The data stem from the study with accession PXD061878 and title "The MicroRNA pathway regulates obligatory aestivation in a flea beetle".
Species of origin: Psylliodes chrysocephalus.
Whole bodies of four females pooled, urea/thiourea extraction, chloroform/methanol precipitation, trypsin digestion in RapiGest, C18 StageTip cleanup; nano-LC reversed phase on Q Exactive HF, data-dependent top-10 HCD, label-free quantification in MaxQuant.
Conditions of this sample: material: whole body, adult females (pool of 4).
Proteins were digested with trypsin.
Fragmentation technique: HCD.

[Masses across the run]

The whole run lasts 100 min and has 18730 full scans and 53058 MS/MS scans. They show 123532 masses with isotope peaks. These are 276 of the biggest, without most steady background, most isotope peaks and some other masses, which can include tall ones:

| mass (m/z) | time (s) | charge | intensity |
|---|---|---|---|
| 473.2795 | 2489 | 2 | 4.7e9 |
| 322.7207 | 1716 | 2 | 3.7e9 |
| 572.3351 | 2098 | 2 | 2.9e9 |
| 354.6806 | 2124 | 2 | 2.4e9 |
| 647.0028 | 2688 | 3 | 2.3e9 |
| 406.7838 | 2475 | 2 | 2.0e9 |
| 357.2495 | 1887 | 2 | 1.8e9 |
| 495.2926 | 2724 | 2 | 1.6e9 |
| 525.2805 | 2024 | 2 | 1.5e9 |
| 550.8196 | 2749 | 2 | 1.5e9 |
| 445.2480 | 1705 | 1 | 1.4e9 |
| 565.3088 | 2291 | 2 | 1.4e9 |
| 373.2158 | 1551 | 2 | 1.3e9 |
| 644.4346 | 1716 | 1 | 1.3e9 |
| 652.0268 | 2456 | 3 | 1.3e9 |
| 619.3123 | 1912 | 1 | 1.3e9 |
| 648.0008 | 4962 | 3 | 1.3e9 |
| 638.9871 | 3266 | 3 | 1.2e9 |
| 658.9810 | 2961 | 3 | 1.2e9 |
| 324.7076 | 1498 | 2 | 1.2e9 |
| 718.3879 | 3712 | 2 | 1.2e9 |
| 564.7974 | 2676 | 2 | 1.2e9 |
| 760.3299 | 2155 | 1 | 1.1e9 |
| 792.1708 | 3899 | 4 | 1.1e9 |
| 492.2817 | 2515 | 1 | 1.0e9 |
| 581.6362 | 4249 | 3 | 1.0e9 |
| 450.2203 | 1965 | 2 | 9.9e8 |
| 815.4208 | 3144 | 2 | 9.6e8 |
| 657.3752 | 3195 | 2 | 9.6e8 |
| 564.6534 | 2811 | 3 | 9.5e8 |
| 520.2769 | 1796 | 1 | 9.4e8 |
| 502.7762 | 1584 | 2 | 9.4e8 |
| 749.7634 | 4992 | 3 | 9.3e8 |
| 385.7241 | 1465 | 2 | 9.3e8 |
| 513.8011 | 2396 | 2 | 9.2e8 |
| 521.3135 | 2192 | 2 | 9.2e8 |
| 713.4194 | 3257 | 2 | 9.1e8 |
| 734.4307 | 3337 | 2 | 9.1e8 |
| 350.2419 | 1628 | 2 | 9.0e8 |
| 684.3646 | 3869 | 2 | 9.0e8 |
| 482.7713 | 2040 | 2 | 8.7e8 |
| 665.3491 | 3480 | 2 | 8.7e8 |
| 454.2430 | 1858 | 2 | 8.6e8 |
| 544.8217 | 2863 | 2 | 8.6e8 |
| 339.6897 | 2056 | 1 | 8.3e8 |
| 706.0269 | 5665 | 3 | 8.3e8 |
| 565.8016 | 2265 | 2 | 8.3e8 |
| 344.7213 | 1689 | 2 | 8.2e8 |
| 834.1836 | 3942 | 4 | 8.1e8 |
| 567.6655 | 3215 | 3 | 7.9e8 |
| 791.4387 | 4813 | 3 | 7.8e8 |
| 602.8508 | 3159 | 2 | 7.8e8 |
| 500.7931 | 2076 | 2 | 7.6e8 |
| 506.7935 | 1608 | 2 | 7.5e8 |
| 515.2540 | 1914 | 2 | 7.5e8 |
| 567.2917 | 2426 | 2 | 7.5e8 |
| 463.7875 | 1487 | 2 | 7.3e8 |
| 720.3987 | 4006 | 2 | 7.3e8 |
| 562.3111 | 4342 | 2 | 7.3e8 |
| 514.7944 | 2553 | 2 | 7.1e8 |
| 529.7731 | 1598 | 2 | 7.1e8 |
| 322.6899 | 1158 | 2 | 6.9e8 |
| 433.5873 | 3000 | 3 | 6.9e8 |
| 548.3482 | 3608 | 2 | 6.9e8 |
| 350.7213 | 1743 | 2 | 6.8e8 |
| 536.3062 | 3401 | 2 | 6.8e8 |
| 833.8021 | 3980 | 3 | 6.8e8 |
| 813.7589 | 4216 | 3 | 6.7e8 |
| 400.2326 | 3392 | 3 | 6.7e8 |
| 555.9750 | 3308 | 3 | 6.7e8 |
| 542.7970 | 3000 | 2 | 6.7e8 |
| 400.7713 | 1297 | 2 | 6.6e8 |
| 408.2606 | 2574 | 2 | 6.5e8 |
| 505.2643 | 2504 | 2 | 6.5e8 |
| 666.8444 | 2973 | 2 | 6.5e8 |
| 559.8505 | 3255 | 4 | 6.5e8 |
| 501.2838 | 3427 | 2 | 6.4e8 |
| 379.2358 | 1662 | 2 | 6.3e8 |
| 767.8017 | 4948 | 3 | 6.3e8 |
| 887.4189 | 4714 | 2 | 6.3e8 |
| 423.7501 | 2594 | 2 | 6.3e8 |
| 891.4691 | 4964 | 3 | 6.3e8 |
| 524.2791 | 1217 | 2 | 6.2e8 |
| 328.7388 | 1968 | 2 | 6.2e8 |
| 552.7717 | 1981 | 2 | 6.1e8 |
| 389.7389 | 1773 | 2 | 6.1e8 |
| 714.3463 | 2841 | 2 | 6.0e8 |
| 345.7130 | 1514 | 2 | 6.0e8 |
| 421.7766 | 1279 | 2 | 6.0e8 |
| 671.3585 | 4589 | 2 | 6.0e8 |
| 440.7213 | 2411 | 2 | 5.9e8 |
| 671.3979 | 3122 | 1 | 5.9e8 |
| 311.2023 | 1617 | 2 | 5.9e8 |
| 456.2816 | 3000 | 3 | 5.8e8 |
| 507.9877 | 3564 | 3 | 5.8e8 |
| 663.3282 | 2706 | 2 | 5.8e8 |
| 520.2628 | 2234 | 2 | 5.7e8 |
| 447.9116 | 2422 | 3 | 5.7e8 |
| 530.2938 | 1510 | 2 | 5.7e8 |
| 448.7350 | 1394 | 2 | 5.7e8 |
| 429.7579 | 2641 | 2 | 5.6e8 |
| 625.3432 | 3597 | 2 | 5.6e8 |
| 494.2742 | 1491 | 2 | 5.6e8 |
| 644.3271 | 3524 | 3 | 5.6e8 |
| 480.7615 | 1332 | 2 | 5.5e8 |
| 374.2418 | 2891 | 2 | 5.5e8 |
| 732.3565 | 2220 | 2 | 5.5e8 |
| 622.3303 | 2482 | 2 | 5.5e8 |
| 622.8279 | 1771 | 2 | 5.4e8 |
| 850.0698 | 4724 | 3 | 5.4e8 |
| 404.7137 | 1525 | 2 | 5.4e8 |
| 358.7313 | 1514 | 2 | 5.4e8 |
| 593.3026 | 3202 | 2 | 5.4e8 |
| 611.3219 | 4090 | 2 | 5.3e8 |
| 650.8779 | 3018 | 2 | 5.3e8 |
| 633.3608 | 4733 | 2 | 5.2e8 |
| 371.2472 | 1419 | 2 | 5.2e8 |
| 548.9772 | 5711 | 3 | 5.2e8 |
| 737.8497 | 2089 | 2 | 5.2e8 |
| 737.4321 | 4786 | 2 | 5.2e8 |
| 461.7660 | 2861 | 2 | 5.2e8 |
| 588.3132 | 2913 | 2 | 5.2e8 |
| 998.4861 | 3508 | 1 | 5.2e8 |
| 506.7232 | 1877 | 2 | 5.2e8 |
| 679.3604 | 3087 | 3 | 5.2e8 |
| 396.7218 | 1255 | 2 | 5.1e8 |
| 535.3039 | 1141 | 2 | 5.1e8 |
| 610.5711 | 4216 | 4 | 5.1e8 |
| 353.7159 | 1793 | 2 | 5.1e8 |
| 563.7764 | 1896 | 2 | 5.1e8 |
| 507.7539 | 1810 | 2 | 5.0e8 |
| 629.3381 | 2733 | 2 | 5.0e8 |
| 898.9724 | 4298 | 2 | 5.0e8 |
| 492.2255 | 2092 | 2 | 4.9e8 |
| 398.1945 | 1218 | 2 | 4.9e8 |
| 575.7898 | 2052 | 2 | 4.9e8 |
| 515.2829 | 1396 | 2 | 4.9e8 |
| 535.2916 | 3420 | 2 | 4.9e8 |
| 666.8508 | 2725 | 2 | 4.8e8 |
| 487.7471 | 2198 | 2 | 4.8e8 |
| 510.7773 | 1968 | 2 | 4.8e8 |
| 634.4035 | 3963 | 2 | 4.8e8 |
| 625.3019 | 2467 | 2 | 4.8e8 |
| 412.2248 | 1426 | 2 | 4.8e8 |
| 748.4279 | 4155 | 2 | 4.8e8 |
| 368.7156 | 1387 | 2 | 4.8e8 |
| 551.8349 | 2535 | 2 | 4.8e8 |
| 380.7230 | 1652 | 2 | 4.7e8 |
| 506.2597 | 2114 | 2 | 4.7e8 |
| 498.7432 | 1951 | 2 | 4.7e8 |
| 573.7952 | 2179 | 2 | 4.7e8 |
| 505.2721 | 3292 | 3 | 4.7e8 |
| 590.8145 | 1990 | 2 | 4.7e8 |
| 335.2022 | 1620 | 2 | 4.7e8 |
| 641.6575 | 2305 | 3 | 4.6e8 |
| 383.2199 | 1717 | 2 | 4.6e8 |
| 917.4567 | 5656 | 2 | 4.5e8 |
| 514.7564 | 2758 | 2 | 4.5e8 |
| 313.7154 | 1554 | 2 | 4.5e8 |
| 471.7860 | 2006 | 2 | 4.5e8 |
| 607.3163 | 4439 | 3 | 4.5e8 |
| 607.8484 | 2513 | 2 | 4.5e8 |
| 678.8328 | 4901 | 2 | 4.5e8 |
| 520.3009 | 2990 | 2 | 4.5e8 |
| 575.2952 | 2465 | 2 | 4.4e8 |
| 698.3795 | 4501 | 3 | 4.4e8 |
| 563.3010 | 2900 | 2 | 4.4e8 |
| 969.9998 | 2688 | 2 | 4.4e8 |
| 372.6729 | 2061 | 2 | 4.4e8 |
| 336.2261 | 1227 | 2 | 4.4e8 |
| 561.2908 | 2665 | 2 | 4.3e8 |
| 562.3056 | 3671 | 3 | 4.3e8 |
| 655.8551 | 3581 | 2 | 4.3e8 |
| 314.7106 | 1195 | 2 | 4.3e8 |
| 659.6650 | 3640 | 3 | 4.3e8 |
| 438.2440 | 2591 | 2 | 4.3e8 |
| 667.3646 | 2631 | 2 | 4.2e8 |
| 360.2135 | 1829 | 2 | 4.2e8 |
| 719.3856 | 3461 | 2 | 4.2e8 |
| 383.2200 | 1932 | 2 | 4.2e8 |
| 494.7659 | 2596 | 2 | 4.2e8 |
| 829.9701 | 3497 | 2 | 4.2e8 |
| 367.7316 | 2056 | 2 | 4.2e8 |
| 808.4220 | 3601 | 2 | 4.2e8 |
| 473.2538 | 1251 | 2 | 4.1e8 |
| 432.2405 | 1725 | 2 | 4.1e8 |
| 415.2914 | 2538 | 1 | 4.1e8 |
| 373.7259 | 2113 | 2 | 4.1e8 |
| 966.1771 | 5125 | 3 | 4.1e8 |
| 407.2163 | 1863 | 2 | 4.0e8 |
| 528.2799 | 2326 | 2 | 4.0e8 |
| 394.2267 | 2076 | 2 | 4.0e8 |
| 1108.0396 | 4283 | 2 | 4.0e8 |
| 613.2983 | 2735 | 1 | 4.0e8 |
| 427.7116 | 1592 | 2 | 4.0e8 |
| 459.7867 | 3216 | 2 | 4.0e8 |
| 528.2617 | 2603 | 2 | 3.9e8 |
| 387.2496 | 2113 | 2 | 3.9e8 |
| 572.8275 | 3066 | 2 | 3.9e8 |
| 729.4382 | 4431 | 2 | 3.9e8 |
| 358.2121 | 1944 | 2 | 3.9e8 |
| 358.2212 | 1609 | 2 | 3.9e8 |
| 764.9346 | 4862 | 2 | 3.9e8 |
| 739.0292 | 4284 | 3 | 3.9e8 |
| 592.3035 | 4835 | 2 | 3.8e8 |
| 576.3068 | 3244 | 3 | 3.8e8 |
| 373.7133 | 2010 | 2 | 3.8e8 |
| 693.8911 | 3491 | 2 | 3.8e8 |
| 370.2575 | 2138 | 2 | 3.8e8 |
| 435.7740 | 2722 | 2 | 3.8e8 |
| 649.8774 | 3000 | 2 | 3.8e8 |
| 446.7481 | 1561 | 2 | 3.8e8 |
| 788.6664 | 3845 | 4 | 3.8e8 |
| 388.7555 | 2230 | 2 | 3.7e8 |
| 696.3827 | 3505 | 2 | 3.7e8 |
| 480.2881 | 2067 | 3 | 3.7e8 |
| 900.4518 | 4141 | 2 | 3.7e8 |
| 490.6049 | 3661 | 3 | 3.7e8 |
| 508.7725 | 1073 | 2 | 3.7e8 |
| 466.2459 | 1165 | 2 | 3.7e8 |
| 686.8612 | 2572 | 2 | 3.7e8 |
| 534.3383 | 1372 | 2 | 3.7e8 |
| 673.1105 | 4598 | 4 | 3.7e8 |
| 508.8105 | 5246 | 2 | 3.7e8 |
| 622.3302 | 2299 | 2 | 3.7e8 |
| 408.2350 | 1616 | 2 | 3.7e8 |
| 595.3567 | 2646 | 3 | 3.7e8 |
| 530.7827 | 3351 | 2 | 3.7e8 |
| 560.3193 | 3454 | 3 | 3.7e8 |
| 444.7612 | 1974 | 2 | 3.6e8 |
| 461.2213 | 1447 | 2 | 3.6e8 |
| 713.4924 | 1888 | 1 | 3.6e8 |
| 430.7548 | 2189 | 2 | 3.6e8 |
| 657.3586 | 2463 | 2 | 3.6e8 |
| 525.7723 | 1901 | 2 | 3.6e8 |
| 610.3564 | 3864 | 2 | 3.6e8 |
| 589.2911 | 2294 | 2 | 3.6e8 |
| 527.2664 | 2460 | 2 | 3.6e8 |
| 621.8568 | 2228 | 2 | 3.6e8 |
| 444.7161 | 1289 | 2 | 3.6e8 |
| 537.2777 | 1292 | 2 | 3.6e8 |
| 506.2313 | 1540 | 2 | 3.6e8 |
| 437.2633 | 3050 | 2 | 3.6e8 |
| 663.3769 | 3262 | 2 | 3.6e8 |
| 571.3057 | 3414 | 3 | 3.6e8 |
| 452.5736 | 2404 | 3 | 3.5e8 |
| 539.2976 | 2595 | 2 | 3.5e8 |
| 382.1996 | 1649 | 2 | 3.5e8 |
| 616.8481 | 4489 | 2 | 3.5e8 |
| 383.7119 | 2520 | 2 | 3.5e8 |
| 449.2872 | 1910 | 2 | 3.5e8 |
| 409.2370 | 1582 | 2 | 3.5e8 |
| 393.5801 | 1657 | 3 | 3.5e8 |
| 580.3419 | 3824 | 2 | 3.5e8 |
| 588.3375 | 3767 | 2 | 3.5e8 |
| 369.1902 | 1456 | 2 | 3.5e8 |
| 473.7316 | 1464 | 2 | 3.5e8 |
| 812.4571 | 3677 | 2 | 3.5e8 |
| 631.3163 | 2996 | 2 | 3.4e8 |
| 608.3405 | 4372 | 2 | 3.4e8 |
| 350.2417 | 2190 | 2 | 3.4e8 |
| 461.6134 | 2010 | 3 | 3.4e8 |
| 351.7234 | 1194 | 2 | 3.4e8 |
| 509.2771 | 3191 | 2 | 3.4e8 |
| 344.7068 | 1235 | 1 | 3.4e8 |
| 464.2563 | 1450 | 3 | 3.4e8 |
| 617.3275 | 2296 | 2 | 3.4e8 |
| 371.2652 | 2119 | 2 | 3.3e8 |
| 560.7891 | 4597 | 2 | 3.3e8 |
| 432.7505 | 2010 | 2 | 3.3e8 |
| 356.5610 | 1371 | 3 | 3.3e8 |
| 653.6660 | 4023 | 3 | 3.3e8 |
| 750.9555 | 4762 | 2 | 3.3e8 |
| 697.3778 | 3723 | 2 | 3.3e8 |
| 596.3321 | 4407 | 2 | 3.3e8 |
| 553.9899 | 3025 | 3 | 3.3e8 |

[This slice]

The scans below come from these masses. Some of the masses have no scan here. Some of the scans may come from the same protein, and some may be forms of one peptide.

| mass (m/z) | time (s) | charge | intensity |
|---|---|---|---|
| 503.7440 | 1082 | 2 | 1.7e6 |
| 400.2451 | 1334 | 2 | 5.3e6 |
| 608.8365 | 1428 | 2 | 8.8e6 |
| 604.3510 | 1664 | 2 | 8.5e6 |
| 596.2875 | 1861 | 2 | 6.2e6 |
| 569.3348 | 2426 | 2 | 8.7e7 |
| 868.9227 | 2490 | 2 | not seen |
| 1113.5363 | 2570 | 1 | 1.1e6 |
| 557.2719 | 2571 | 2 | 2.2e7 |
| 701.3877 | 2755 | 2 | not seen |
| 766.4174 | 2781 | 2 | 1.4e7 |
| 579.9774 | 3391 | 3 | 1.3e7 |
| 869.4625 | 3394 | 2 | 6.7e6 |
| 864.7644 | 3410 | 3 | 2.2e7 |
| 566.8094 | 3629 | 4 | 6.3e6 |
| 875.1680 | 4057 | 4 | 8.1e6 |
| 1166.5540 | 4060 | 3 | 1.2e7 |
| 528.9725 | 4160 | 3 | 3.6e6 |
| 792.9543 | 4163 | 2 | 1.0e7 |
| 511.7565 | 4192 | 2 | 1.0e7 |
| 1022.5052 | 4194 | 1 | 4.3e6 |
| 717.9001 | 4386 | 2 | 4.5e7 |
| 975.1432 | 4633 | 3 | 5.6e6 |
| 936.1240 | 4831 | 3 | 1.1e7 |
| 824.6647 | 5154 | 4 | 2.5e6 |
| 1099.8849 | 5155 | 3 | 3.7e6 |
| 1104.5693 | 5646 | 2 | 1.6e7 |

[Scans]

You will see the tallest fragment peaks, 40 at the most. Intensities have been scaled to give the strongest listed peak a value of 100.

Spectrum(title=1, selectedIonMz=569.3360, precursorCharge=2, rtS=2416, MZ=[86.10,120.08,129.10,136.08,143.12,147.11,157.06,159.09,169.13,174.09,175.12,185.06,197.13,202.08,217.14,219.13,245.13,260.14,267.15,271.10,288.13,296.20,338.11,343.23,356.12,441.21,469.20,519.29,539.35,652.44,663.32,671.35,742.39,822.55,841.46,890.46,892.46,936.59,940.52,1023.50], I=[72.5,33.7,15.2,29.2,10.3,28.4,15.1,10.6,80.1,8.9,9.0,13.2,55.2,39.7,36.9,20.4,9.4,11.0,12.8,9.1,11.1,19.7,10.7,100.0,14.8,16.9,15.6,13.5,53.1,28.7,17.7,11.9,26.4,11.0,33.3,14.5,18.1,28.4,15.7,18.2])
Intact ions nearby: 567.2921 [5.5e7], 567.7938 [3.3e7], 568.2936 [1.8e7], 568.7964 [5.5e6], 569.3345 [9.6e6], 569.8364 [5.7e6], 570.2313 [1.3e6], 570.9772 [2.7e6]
Peak identities: -
Peptide call: unknown

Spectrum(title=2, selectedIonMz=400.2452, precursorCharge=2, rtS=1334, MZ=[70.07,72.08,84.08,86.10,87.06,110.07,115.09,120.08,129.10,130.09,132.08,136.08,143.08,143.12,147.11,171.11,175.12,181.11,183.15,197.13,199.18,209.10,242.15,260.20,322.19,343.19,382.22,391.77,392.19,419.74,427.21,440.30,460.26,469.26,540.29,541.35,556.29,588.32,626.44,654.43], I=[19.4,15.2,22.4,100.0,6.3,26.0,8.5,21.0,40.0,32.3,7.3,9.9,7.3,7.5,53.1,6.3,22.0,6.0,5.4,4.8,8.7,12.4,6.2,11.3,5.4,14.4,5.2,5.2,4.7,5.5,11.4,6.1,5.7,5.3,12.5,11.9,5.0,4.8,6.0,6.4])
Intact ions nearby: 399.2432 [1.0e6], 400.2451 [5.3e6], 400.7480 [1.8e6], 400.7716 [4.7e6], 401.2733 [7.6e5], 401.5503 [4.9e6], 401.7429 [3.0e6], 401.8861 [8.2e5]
Peak identities:
86.10	Imm-L/I
147.11	y1
129.10	y1-H2O
130.09	y1-NH3
110.07	Imm-H
84.08	Imm-K-NH3
120.08	Imm-F
540.29	b5
209.10	b2
427.21	b4
260.20	y2
115.09	internal AA-CO
143.08	internal AA
181.11	a2
Peptide call: HAAFLLK
Conf.: fairly confident, 95%
Source protein: RING-type E3 ubiquitin transferase (PSYICH_LOCUS4049, A0A9P0GAD8)

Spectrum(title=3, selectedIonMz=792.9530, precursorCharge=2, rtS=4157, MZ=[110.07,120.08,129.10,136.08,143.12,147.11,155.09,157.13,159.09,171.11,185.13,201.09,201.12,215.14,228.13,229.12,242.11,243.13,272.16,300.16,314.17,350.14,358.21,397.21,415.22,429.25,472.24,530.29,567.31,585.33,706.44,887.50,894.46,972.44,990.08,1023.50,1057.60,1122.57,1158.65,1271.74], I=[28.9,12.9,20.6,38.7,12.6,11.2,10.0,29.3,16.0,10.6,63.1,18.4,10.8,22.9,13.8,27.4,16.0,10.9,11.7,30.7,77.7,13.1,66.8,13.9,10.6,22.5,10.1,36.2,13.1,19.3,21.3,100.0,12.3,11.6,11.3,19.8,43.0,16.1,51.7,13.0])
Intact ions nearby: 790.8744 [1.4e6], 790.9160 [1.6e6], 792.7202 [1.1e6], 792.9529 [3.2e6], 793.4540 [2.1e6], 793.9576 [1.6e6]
Peak identities:
887.50	y8
314.17	b3
358.21	y3
185.13	b2
1158.65	y11
1057.60	y10
530.29	y5
157.13	a2
215.14	internal LT
429.25	y4
129.10	y1-H2O
585.33	b6
201.09	internal AE
567.31	b6-H2O
1271.74	y12
120.08	Imm-F
143.12	internal GL-CO
272.16	internal LTG
147.11	y1
243.13	internal EL
171.11	internal GL
415.22	internal AELT
Peptide call: IAELTGLPFITAPNK
Conf.: confident, 99%
Source protein: fumarate hydratase (PSYICH_LOCUS5614, A0A9P0GC51)

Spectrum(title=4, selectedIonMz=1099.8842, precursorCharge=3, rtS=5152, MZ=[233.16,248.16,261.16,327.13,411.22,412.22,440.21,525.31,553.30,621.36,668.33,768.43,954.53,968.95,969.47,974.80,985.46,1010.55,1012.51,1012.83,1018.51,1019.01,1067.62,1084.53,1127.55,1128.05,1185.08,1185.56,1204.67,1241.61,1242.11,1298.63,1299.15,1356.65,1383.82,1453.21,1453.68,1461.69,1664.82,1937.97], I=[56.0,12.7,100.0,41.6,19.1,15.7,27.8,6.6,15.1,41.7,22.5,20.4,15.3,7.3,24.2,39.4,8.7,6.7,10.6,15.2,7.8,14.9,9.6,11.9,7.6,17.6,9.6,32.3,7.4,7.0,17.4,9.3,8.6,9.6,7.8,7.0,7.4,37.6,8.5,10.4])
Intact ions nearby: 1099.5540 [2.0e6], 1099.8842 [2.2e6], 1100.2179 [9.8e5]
Peak identities:
261.16	b2
233.16	a2
621.36	y5
327.13	internal PND
974.80	y25^3
1461.69	y25^2
1185.56	y20^2
440.21	internal IPND
969.47	y16^2
668.33	internal PNDLLD
768.43	y6
411.22	y3
1128.05	y19^2
1242.11	y21^2
954.53	y8
553.30	internal PNDLL
1019.01	y17^2
248.16	y2
1084.53	y18^2
1067.62	y9
1298.63	y22^2
1664.82	y14
1204.67	y10
1241.61	b11-H2O
1453.21	y25-NH3^2
525.31	y9-H2O^2
Peptide call: LFIPNDLLDSMVC(+57.02)LNC(+57.02)N(+0.98)AHLSVFPIYTK with an M+2 precursor
Conf.: tentative, 45%
Other candidates: LFIPNDLLDSMVC(+57.02)LN(+0.98)C(+57.02)NAHLSVFPIYTK with an M+2 precursor (tentative, 45%)
Source protein: RING-type E3 ubiquitin transferase (PSYICH_LOCUS4049, A0A9P0GAD8)

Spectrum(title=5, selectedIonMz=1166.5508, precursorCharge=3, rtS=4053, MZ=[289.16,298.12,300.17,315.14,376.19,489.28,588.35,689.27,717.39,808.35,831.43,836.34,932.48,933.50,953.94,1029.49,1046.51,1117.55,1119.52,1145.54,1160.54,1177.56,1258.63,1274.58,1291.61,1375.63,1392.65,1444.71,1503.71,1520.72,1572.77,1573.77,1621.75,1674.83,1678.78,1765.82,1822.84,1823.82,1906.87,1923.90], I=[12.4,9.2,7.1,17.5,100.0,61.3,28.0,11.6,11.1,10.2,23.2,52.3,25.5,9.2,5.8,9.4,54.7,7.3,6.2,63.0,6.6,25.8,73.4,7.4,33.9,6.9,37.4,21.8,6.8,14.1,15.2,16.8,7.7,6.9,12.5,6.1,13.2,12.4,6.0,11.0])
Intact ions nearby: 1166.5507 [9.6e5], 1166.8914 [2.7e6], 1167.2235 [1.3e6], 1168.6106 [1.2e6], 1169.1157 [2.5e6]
Peak identities:
376.19	y3
1258.63	b10
1145.54	b9
489.28	y4
836.34	b6
588.35	y5
831.43	y7
1444.71	b11
315.14	internal WQ
1573.77	b12 iso1
1572.77	b12
289.16	y2
689.27	b5
717.39	y6
808.35	a6
1117.55	a9
300.17	internal IW
1160.54	prec-H2O^3
Peptide call: LYC(+57.02)DHFPLVIWQTGSGTQTNM(+15.99)NSNEVISNR
Conf.: fairly confident, 90%
Source protein: fumarate hydratase (PSYICH_LOCUS5614, A0A9P0GC51)

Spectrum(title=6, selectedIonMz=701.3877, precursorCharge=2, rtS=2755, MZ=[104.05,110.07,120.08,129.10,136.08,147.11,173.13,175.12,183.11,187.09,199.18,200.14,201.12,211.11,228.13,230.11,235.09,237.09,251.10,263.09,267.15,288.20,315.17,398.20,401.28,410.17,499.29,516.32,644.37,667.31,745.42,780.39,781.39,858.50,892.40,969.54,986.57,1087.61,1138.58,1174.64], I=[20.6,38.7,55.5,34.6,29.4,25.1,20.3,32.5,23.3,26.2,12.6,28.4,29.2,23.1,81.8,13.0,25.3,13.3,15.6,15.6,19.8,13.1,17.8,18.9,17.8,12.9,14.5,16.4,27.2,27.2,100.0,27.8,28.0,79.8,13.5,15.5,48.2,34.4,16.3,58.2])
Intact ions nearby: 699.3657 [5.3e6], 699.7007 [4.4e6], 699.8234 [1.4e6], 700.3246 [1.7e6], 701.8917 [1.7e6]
Peak identities:
745.42	y6
228.13	b2
858.50	y7
1174.64	y10
986.57	y8
1087.61	y9
175.12	y1
200.14	a2
644.37	y5
211.11	b2-NH3
398.20	b4-H2O
401.28	y3
315.17	b3
516.32	y4
969.54	y8-NH3
499.29	y4-NH3
288.20	y2
230.11	internal TQ
Peptide call: LNSTQLTQDILR
Conf.: confident, 99%
Source protein: RING-type E3 ubiquitin transferase (PSYICH_LOCUS4049, A0A9P0GAD8)

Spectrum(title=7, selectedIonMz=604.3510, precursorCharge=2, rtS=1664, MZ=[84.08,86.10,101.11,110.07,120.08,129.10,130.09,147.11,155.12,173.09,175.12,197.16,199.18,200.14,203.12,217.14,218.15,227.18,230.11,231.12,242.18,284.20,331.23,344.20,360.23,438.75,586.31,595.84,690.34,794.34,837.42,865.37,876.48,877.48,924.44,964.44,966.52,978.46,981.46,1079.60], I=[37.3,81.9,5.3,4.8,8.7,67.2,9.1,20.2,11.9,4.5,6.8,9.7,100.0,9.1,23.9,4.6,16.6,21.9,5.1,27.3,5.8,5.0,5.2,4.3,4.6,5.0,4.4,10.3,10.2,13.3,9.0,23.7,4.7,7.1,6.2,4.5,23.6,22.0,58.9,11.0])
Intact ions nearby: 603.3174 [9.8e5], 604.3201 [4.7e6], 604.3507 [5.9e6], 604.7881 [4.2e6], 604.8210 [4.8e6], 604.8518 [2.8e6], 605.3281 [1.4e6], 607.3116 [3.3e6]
Peak identities:
86.10	Imm-L/I
129.10	y1-H2O
84.08	Imm-K-NH3
966.52	y8
147.11	y1
218.15	y2
1079.60	y9
595.84	prec-NH3^2
200.14	y2-H2O
130.09	y1-NH3
877.48	b7
242.18	b2
101.11	a1
331.23	y3
Peptide call: KIEEYTLLAK
Conf.: confident, 99%
Source protein: Charged multivesicular body protein 4b (PSYICH_LOCUS11995, A0A9P0D8J9)
Looks chimeric with: LIGSFSNENVK, charge 2, m/z 604.32; its peaks: b2 227.18, b3 284.20, y3 360.23, y6 690.34, y8 924.44, y9 981.46

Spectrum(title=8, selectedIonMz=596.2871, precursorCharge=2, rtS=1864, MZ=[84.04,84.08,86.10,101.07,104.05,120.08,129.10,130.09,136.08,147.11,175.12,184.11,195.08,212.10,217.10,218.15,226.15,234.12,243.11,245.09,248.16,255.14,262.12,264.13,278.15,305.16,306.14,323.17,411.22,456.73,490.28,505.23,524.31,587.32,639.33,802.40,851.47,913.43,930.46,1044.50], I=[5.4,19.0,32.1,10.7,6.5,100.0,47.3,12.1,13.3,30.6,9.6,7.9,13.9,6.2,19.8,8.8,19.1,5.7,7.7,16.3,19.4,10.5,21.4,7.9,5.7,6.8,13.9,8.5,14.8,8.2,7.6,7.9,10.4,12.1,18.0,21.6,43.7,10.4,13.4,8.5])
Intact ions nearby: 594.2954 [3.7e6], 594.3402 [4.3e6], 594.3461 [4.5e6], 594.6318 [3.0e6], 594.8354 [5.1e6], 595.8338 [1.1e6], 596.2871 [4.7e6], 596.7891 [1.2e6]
Peak identities:
120.08	Imm-F
129.10	y1-H2O
86.10	Imm-L/I
147.11	y1
802.40	y6
262.12	b2
248.16	y2
84.08	Imm-K-NH3
639.33	y5
245.09	b2-NH3
411.22	y3
930.46	y7
136.08	Imm-Y
130.09	y1-NH3
101.07	Imm-Q
913.43	y7-NH3
524.31	y4
1044.50	y8
456.73	y7-H2O^2
243.11	internal NQ
234.12	a2
84.04	Imm-Q-NH3
Peptide call: FNQYDLYTK
Conf.: confident, 99%
Source protein: Inositol oxygenase (PSYICH_LOCUS14966, A0A9P0D9T4)

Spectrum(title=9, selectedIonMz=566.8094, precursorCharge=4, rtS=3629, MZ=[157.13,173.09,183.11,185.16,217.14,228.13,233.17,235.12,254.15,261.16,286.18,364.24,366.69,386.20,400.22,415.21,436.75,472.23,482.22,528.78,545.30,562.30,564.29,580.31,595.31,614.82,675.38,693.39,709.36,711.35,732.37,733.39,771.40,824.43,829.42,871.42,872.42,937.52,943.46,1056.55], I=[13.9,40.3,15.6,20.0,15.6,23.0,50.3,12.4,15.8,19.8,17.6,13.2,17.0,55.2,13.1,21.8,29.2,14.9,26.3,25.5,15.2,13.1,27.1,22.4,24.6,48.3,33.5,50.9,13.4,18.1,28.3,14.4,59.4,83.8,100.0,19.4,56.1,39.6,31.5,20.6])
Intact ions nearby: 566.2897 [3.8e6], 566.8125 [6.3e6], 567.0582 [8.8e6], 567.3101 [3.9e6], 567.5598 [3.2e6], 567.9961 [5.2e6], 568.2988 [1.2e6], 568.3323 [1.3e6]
Peak identities:
829.42	y7
824.43	b7
693.39	b6
614.82	y11^2
173.09	internal TA
937.52	b8
675.38	b6-H2O
943.46	y8
732.37	y6
564.29	y10^2
482.22	y4
528.78	y9^2
595.31	y5
228.13	internal LN
580.31	b5
415.21	y7^2
1056.55	y9
286.18	internal TAL
366.69	y6^2
472.23	y8^2
364.24	b3
400.22	internal TALN
235.12	internal PH
Peptide call: LLHESLMLVTALNPHIGYDK
Conf.: confident, 99%
Source protein: fumarate hydratase (PSYICH_LOCUS5614, A0A9P0GC51)

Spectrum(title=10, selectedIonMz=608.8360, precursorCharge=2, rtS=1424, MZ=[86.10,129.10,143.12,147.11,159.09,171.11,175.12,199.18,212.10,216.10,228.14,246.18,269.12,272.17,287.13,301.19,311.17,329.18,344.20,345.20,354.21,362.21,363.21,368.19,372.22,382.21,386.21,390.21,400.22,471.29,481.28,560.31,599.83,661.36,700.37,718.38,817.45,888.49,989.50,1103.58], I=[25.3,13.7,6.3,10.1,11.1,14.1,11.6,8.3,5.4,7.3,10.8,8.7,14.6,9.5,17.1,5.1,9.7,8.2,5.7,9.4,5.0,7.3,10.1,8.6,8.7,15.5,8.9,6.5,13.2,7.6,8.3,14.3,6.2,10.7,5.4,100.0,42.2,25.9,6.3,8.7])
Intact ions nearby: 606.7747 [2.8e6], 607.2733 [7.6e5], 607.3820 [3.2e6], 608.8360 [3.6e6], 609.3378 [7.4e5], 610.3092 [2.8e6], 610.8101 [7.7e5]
Peak identities:
718.38	y7
817.45	y8
888.49	y9
86.10	Imm-L/I
287.13	internal GGTA
382.21	b5-H2O
560.31	y5
171.11	b2
400.22	b5
175.12	y1
228.14	b3
661.36	y6
311.17	b4-H2O
386.21	internal TGLN
372.22	a5
1103.58	y12
481.28	b6-H2O
329.18	b4
216.10	internal NT
390.21	y3
143.12	a2
599.83	prec-H2O^2
700.37	y7-H2O
301.19	a4
Peptide call: LGGTAVGTGLNTR
Conf.: confident, 99%
Source protein: fumarate hydratase (PSYICH_LOCUS5614, A0A9P0GC51)

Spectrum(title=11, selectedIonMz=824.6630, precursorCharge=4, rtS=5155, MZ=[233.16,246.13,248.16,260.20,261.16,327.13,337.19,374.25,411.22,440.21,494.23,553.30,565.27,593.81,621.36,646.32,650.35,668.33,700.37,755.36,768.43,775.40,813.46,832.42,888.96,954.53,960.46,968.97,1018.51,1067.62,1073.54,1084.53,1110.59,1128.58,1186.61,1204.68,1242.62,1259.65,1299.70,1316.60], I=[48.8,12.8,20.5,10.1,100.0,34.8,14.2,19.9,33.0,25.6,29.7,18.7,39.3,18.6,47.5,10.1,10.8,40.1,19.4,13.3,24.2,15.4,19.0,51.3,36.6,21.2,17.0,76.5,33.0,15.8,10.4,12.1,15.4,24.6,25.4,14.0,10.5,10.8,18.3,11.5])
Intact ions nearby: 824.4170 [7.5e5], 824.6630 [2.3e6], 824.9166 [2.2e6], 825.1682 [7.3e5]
Peak identities:
261.16	b2
968.97	y16^2
832.42	y14^2
233.16	a2
621.36	y5
668.33	internal PNDLLD
888.96	y15^2
327.13	internal PND
411.22	y3
1018.51	y17^2
440.21	internal IPND
1128.58	b10
768.43	y6
954.53	y8
248.16	y2
374.25	b3
700.37	b6
813.46	b7
553.30	internal PNDLL
960.46	y16-NH3^2
1067.62	y9
1110.59	b10-H2O
775.40	y13^2
1204.68	y10
1259.65	b11
1242.62	b11-NH3
646.32	y16^3
Peptide call: LFIPNDLLDSMVC(+57.02)LNC(+57.02)NAHLSVFPIYTK with an M+1 precursor
Conf.: confident, 99%
Source protein: RING-type E3 ubiquitin transferase (PSYICH_LOCUS4049, A0A9P0GAD8)

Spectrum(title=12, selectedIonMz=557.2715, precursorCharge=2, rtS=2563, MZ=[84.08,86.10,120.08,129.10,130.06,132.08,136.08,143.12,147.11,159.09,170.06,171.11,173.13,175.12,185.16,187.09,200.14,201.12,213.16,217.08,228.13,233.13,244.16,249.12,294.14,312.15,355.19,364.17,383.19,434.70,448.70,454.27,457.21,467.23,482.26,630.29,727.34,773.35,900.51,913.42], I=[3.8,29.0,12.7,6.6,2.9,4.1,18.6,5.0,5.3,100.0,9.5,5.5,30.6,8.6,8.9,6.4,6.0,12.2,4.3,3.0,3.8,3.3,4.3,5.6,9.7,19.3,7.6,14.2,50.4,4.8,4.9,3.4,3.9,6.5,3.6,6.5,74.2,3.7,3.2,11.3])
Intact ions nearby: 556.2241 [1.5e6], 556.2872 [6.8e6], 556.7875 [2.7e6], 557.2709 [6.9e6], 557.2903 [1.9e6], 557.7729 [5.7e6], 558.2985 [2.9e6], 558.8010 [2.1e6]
Peak identities:
159.09	Imm-W
727.34	y5
173.13	a2
86.10	Imm-L/I
136.08	Imm-Y
364.17	y5^2
201.12	b2
913.42	y6
175.12	y1
467.23	y3
630.29	y4
448.70	y6-NH3^2
457.21	y6^2
Peptide call: SLWPYYER
Conf.: confident, 99%
Source protein: Inositol oxygenase (PSYICH_LOCUS14966, A0A9P0D9T4)

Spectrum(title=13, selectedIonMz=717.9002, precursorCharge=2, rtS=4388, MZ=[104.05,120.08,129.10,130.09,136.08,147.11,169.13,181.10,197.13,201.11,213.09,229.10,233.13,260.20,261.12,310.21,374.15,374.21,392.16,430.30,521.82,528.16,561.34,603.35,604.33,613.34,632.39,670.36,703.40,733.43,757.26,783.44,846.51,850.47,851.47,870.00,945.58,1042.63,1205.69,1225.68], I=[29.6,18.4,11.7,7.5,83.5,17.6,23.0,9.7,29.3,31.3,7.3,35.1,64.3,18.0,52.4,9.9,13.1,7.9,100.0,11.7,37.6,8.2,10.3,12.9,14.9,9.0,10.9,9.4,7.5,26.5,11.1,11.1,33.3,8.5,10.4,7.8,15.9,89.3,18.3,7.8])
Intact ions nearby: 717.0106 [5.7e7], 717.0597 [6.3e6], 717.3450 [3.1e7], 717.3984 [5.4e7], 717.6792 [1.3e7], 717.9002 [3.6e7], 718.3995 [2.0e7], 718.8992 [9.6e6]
Peak identities:
392.16	b3
1042.63	y10
136.08	Imm-Y
233.13	internal PY-CO
261.12	internal PY
521.82	y10^2
229.10	b2
846.51	y8
201.11	a2
104.05	Imm-M
197.13	internal PV
733.43	y7
169.13	internal PV-CO
1205.69	y11
260.20	y2
147.11	y1
945.58	y9
374.15	b3-H2O
603.35	y11^2
129.10	y1-H2O
430.30	y4
632.39	y6
561.34	y5
310.21	internal PVI
613.34	internal PVITAM
130.09	y1-NH3
Peptide call: MPYPVITAMGILK with an M+1 precursor
Conf.: confident, 99%
Source protein: fumarate hydratase (PSYICH_LOCUS5614, A0A9P0GC51)

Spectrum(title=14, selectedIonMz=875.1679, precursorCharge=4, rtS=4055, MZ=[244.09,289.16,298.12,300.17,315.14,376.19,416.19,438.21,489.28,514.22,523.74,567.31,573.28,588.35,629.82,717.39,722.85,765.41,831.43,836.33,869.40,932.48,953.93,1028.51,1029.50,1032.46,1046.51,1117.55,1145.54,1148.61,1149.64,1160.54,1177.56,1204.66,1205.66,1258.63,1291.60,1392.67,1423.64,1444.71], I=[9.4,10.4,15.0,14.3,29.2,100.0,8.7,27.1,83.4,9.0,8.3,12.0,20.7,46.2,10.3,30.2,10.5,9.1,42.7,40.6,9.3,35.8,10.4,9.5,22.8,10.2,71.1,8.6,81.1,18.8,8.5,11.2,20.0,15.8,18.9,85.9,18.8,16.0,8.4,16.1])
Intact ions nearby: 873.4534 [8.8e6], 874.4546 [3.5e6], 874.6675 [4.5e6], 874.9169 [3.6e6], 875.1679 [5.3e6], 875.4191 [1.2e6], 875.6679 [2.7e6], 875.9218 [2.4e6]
The same neutral mass as scan 5, at another charge and at about the same time. Shared peaks include that scan's b10, b11, y2, y3, y4, y5, y6 and y7.
Peak identities:
376.19	y3
1258.63	b10
489.28	y4
1145.54	b9
588.35	y5
831.43	y7
717.39	y6
315.14	internal WQ
573.28	b9^2
1444.71	b11
300.17	internal IW
722.85	b11^2
289.16	y2
629.82	b10^2
244.09	internal NE
416.19	internal WQT
1117.55	a9
523.74	b8^2
Peptide call: LYC(+57.02)DHFPLVIWQTGSGTQTNM(+15.99)NSNEVISNR
Conf.: fairly confident, 90%
Source protein: fumarate hydratase (PSYICH_LOCUS5614, A0A9P0GC51)

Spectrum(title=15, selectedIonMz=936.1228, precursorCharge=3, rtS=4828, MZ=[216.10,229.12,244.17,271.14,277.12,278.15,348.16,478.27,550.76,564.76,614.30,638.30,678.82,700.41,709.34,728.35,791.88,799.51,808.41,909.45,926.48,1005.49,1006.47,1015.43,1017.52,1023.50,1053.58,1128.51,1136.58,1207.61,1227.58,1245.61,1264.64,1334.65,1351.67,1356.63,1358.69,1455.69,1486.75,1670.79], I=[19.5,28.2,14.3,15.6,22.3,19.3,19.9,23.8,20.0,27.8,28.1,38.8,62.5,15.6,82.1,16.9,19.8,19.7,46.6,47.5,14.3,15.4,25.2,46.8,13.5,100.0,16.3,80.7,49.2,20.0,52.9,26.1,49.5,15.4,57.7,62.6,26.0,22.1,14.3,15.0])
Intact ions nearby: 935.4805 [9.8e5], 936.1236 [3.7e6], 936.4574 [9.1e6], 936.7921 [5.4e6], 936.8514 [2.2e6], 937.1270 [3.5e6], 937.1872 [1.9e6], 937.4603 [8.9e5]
Peak identities:
1023.50	y9
709.34	y6
1128.51	b10
1356.63	b12
678.82	b12^2
1351.67	y13
1227.58	b11
1264.64	y12
1136.58	y10
909.45	y8
1015.43	b9
808.41	y7
638.30	y5
229.12	internal VE
614.30	b11^2
564.76	b10^2
1006.47	y9-NH3
478.27	y4
277.12	b2
1455.69	b13
1207.61	y11
348.16	b3
216.10	internal NT
278.15	y2
728.35	b13^2
1334.65	y13-NH3
1005.49	y9-H2O
1670.79	b16
Peptide call: FEALAC(+57.02)HDAIVEVSGALNTVAC(+57.02)SLMK
Conf.: confident, 99%
Source protein: fumarate hydratase (PSYICH_LOCUS5614, A0A9P0GC51)

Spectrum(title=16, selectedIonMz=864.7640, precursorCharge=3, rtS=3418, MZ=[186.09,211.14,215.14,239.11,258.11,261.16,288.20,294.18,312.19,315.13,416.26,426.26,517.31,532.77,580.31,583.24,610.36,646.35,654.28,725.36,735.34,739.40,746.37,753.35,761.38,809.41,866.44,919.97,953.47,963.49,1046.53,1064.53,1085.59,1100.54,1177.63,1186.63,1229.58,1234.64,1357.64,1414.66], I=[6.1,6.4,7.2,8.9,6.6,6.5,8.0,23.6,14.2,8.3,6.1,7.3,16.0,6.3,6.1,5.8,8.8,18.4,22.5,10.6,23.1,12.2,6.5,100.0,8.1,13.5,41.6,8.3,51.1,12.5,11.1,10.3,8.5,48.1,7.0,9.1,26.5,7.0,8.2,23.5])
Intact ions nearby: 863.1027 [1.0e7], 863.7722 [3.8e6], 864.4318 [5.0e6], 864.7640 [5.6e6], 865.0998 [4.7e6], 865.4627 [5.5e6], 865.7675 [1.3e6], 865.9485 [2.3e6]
Peak identities:
753.35	b7
953.47	y8
1100.54	y9
866.44	y7
1229.58	y10
294.18	internal PLT-H2O
1414.66	y12
735.34	b7-H2O
654.28	b6
646.35	y5
517.31	y4
312.19	internal PLT
809.41	y6
963.49	b9
1046.53	b10-H2O
725.36	a7
1064.53	b10
239.11	b2
610.36	internal PLTLGQ
919.97	y16^2
315.13	internal QDA
1357.64	y11
288.20	y2
215.14	internal LT
1177.63	b11
1234.64	b12
258.11	internal QE
746.37	b14^2
211.14	internal PL
532.77	b10^2
186.09	internal GQ
416.26	y3
580.31	b11-H2O^2
583.24	b5
Peptide call: THTQDAVPLTLGQEFSGYETQIR with an M+1 precursor
Conf.: confident, 99%
Source protein: fumarate hydratase (PSYICH_LOCUS5614, A0A9P0GC51)

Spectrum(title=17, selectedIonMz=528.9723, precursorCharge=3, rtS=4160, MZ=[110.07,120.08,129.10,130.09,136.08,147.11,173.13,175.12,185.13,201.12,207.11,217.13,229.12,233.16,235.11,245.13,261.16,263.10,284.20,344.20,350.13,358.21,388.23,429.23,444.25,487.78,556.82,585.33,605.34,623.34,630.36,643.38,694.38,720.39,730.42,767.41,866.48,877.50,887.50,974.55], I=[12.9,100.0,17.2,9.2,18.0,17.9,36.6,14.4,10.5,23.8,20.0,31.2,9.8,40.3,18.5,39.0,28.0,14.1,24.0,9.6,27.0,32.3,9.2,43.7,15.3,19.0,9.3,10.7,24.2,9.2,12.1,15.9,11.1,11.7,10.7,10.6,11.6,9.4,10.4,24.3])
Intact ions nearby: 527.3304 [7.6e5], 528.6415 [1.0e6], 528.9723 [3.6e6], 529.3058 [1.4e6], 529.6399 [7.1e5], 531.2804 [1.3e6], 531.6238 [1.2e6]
The same neutral mass as scan 3, in a different charge state and at about the same time. Shared peaks include that scan's b2, b6, y1, y3 and y8.
Peak identities:
120.08	Imm-F
358.21	y3
261.16	y2
147.11	y1
129.10	y1-H2O
643.38	y6
444.25	y8^2
585.33	b6
185.13	b2
887.50	y8
130.09	y1-NH3
Peptide call: IAELTGLPFITAPNK
Conf.: confident, 99%
Source protein: fumarate hydratase (PSYICH_LOCUS5614, A0A9P0GC51)

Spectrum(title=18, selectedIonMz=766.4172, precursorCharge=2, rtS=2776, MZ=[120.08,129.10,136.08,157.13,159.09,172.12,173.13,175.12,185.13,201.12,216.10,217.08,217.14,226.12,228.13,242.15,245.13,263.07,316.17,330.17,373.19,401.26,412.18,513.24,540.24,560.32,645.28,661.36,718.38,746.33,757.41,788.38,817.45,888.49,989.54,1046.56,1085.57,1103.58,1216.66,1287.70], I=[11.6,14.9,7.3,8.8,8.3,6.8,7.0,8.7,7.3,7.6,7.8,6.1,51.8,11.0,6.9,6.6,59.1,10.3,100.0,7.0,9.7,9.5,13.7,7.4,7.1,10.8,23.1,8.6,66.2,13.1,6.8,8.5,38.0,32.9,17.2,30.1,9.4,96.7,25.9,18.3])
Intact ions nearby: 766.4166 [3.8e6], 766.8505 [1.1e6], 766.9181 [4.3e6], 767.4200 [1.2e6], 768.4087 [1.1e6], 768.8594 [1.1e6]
Relative to scan 10, the neutral mass is about 315.16 Da heavier. Recurring here: scan 10's y1, y5, y6, y7, y8, y9 and y12.
Peak identities:
316.17	b3
1103.58	y12
718.38	y7
245.13	b2
217.14	a2
817.45	y8
888.49	y9
1046.56	y11
1216.66	y13
1287.70	y14
989.54	y10
560.32	y5
1085.57	y12-H2O
157.13	internal LA-CO
175.12	y1
661.36	y6
216.10	internal NT
185.13	internal LA
228.13	internal LN
757.41	prec-H2O^2
242.15	internal ALG
Peptide call: MLALGGTAVGTGLNTR
Conf.: confident, 99%
Source protein: fumarate hydratase (PSYICH_LOCUS5614, A0A9P0GC51)

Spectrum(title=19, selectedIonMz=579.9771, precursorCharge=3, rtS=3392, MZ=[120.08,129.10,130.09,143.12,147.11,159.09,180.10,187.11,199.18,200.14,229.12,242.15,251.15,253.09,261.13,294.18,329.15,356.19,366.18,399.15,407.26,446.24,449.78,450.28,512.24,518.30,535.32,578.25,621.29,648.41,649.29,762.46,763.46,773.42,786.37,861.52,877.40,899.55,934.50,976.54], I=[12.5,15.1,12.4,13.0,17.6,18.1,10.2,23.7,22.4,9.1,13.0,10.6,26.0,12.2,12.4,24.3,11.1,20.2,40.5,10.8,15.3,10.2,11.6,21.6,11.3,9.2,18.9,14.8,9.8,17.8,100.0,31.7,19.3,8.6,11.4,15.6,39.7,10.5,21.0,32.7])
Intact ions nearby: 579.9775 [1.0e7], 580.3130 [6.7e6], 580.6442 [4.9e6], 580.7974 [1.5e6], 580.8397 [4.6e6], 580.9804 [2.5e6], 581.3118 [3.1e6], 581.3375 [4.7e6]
Peak identities:
649.29	b6
366.18	b3
877.40	b8
976.54	y8
251.15	b2
294.18	y2
356.19	internal NIQ
535.32	y4
648.41	y5
147.11	y1
861.52	y7
407.26	y3
129.10	y1-H2O
578.25	b5
229.12	internal ID
120.08	Imm-F
130.09	y1-NH3
253.09	internal HD
512.24	internal PDAID
329.15	internal DVN
399.15	internal DPDA
242.15	internal IQ
621.29	a6
518.30	y4-NH3
Peptide call: LHDPDAIDVNIQIFK
Conf.: confident, 99%
Source protein: RING-type E3 ubiquitin transferase (PSYICH_LOCUS4049, A0A9P0GAD8)

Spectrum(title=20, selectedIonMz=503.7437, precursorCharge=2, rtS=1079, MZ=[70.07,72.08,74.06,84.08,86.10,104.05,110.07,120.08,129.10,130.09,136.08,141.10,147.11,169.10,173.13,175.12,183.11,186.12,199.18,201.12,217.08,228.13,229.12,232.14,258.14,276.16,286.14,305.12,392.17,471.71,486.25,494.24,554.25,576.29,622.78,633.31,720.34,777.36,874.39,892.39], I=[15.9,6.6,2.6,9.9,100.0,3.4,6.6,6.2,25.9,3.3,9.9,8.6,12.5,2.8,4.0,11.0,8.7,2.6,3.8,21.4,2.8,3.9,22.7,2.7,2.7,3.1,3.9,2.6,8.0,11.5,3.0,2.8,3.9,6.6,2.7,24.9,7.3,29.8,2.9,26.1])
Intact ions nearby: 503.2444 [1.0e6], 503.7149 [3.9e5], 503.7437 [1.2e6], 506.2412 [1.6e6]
Peak identities:
86.10	Imm-L/I
777.36	y8
892.39	y9
633.31	y6
229.12	b2
201.12	a2
175.12	y1
392.17	y3
720.34	y7
576.29	y5
286.14	b3
874.39	y9-H2O
494.24	prec-H2O^2
258.14	a3
232.14	y2
Peptide call: IDGSGALC(+57.02)GR with an M+1 precursor
Conf.: confident, 99%
Source protein: RING-type E3 ubiquitin transferase (PSYICH_LOCUS4049, A0A9P0GAD8)

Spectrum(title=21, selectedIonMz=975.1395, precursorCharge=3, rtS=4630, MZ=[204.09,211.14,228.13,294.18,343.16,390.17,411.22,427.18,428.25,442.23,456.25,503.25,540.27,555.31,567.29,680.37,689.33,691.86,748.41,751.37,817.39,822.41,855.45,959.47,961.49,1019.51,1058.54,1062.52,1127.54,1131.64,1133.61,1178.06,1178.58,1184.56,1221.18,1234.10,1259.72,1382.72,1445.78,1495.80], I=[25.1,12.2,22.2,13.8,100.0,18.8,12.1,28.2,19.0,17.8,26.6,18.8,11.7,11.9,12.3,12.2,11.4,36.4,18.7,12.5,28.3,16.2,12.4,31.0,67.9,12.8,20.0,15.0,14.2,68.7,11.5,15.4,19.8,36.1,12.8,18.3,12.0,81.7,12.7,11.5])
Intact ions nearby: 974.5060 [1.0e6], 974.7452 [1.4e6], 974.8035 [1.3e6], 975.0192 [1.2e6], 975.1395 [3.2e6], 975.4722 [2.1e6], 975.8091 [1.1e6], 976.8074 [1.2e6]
Peak identities:
343.16	b3
1382.72	y12
961.49	y17^2
691.86	y12^2
1184.56	y21^2
959.47	y8
427.18	internal DPDV
456.25	b4
228.13	b2
1058.54	y9
428.25	a4
748.41	y13^2
1234.10	y22^2
442.23	internal NDLV
822.41	y7
1062.52	y19^2
751.37	y6
855.45	y15^2
211.14	internal IP
555.31	b5
540.27	internal PDVDI
1495.80	y13
Peptide call: LNDLVDESDPDVDIPNIVHAFQTAER with an M+1 precursor
Conf.: confident, 99%
Source protein: Inositol oxygenase (PSYICH_LOCUS14966, A0A9P0D9T4)

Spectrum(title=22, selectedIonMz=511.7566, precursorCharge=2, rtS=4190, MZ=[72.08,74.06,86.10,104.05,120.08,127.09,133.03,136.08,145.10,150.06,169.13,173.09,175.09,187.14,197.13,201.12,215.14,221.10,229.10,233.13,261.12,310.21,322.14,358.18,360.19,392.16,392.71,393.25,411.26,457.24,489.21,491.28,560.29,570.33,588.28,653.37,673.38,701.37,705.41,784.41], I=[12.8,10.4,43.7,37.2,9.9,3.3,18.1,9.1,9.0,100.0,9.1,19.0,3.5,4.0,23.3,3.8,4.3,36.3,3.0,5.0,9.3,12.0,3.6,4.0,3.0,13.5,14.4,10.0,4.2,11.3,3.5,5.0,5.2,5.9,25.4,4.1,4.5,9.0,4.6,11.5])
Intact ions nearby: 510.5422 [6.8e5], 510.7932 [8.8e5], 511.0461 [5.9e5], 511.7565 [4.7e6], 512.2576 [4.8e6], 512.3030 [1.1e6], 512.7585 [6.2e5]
Peak identities:
150.06	y1
86.10	Imm-L/I
104.05	Imm-M
221.10	y2
588.28	b5
197.13	internal PV
173.09	internal TA
392.16	b3
72.08	Imm-V
310.21	internal PVI
784.41	b7-H2O
457.24	internal PYPV
74.06	Imm-T
261.12	internal PY
169.13	internal PV-CO
136.08	Imm-Y
145.10	internal TA-CO
701.37	b6
570.33	internal PYPVI
560.29	a5
233.13	internal PY-CO
673.38	a6
215.14	internal IT
411.26	internal PVIT
358.18	internal PYP
187.14	internal IT-CO
322.14	y3
489.21	b4
229.10	b2
360.19	internal YPV
Peptide call: MPYPVITAM
Conf.: confident, 99%
Source protein: fumarate hydratase (PSYICH_LOCUS5614, A0A9P0GC51)

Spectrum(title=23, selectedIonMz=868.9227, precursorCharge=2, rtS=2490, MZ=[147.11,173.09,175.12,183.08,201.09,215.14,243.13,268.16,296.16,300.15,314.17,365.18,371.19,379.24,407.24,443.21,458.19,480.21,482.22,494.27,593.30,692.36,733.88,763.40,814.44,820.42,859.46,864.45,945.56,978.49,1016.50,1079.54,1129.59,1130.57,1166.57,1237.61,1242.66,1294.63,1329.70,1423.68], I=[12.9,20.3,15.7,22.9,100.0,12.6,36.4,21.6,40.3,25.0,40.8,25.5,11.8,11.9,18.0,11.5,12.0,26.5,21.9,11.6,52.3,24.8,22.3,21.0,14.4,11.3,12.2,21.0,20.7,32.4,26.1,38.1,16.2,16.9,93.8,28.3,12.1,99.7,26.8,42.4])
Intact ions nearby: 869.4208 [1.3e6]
Peak identities:
201.09	b2
1294.63	y13
1166.57	y11
593.30	y5
1423.68	y14
314.17	b3
296.16	b3-H2O
1079.54	y10
243.13	internal LE
978.49	y9
1237.61	y12
480.21	y4
365.18	y3
300.15	internal LEG
692.36	y6
183.08	b2-H2O
482.22	b5-H2O
763.40	y7
864.45	y8
173.09	a2
147.11	y1
215.14	internal LE-CO
371.19	internal ALEG
443.21	b4
Peptide call: EALEGASTNTAVLDSMK
Conf.: confident, 99%
Source protein: Charged multivesicular body protein 4b (PSYICH_LOCUS11995, A0A9P0D8J9)
Looks chimeric with: VAVHSLLSDSPVLQDR, charge 2, m/z 868.47; its peaks: y1 175.12, b4 407.24, b5 494.27, y7 814.44, y9 1016.50, y10 1129.59, y11 1242.66, y12 1329.70

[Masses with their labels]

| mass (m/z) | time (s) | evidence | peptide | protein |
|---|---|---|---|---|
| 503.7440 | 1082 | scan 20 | IDGSGALC(+57.02)GR with an M+1 precursor | RING-type E3 ubiquitin transferase (A0A9P0GAD8) |
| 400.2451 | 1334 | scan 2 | HAAFLLK | RING-type E3 ubiquitin transferase (A0A9P0GAD8) |
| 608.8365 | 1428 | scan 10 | LGGTAVGTGLNTR | fumarate hydratase (A0A9P0GC51) |
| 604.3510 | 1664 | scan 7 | KIEEYTLLAK | Charged multivesicular body protein 4b (A0A9P0D8J9) |
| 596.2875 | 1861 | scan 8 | FNQYDLYTK | Inositol oxygenase (A0A9P0D9T4) |
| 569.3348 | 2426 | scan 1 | unknown | - |
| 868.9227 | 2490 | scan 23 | EALEGASTNTAVLDSMK | Charged multivesicular body protein 4b (A0A9P0D8J9) |
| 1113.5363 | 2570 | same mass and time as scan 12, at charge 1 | SLWPYYER | Inositol oxygenase (A0A9P0D9T4) |
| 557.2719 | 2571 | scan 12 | SLWPYYER | Inositol oxygenase (A0A9P0D9T4) |
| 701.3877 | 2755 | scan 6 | LNSTQLTQDILR | RING-type E3 ubiquitin transferase (A0A9P0GAD8) |
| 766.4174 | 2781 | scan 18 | MLALGGTAVGTGLNTR | fumarate hydratase (A0A9P0GC51) |
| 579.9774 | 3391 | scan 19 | LHDPDAIDVNIQIFK | RING-type E3 ubiquitin transferase (A0A9P0GAD8) |
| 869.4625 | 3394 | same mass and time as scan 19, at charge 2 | LHDPDAIDVNIQIFK | RING-type E3 ubiquitin transferase (A0A9P0GAD8) |
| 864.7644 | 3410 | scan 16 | THTQDAVPLTLGQEFSGYETQIR with an M+1 precursor | fumarate hydratase (A0A9P0GC51) |
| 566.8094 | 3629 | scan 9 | LLHESLMLVTALNPHIGYDK | fumarate hydratase (A0A9P0GC51) |
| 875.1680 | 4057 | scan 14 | LYC(+57.02)DHFPLVIWQTGSGTQTNM(+15.99)NSNEVISNR | fumarate hydratase (A0A9P0GC51) |
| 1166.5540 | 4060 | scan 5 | LYC(+57.02)DHFPLVIWQTGSGTQTNM(+15.99)NSNEVISNR | fumarate hydratase (A0A9P0GC51) |
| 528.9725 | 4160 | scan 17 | IAELTGLPFITAPNK | fumarate hydratase (A0A9P0GC51) |
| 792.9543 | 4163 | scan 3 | IAELTGLPFITAPNK | fumarate hydratase (A0A9P0GC51) |
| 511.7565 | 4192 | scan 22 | MPYPVITAM | fumarate hydratase (A0A9P0GC51) |
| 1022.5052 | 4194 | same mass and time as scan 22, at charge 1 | MPYPVITAM | fumarate hydratase (A0A9P0GC51) |
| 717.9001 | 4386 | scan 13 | MPYPVITAMGILK with an M+1 precursor | fumarate hydratase (A0A9P0GC51) |
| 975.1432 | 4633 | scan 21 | LNDLVDESDPDVDIPNIVHAFQTAER with an M+1 precursor | Inositol oxygenase (A0A9P0D9T4) |
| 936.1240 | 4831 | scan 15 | FEALAC(+57.02)HDAIVEVSGALNTVAC(+57.02)SLMK | fumarate hydratase (A0A9P0GC51) |
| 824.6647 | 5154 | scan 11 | LFIPNDLLDSMVC(+57.02)LNC(+57.02)NAHLSVFPIYTK with an M+1 precursor | RING-type E3 ubiquitin transferase (A0A9P0GAD8) |
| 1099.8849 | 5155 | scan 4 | LFIPNDLLDSMVC(+57.02)LNC(+57.02)N(+0.98)AHLSVFPIYTK with an M+2 precursor (uncertain) | RING-type E3 ubiquitin transferase (A0A9P0GAD8) |
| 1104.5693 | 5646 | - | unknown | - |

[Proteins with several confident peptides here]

- Scans 2, 4, 6, 11, 19 and 20: 5 peptides of RING-type E3 ubiquitin transferase (PSYICH_LOCUS4049, A0A9P0GAD8). These scans cover residues 5-42, 123-129, 211-222 and 225-239 of its 519 residues.
- Scans 3, 5, 9, 10, 13, 14, 15, 16, 17, 18 and 22: 9 peptides of fumarate hydratase (PSYICH_LOCUS5614, A0A9P0GC51). These scans cover residues 79-91, 123-152, 226-248, 263-278, 289-329 and 440-459 of its 502 residues.
- Scans 7 and 23: 2 peptides of Charged multivesicular body protein 4b (PSYICH_LOCUS11995, A0A9P0D8J9). These scans cover residues 43-52 and 91-107 of its 221 residues.
- Scans 8, 12 and 21: 3 peptides of Inositol oxygenase (PSYICH_LOCUS14966, A0A9P0D9T4). These scans cover residues 90-115, 259-267 and 276-283 of its 295 residues.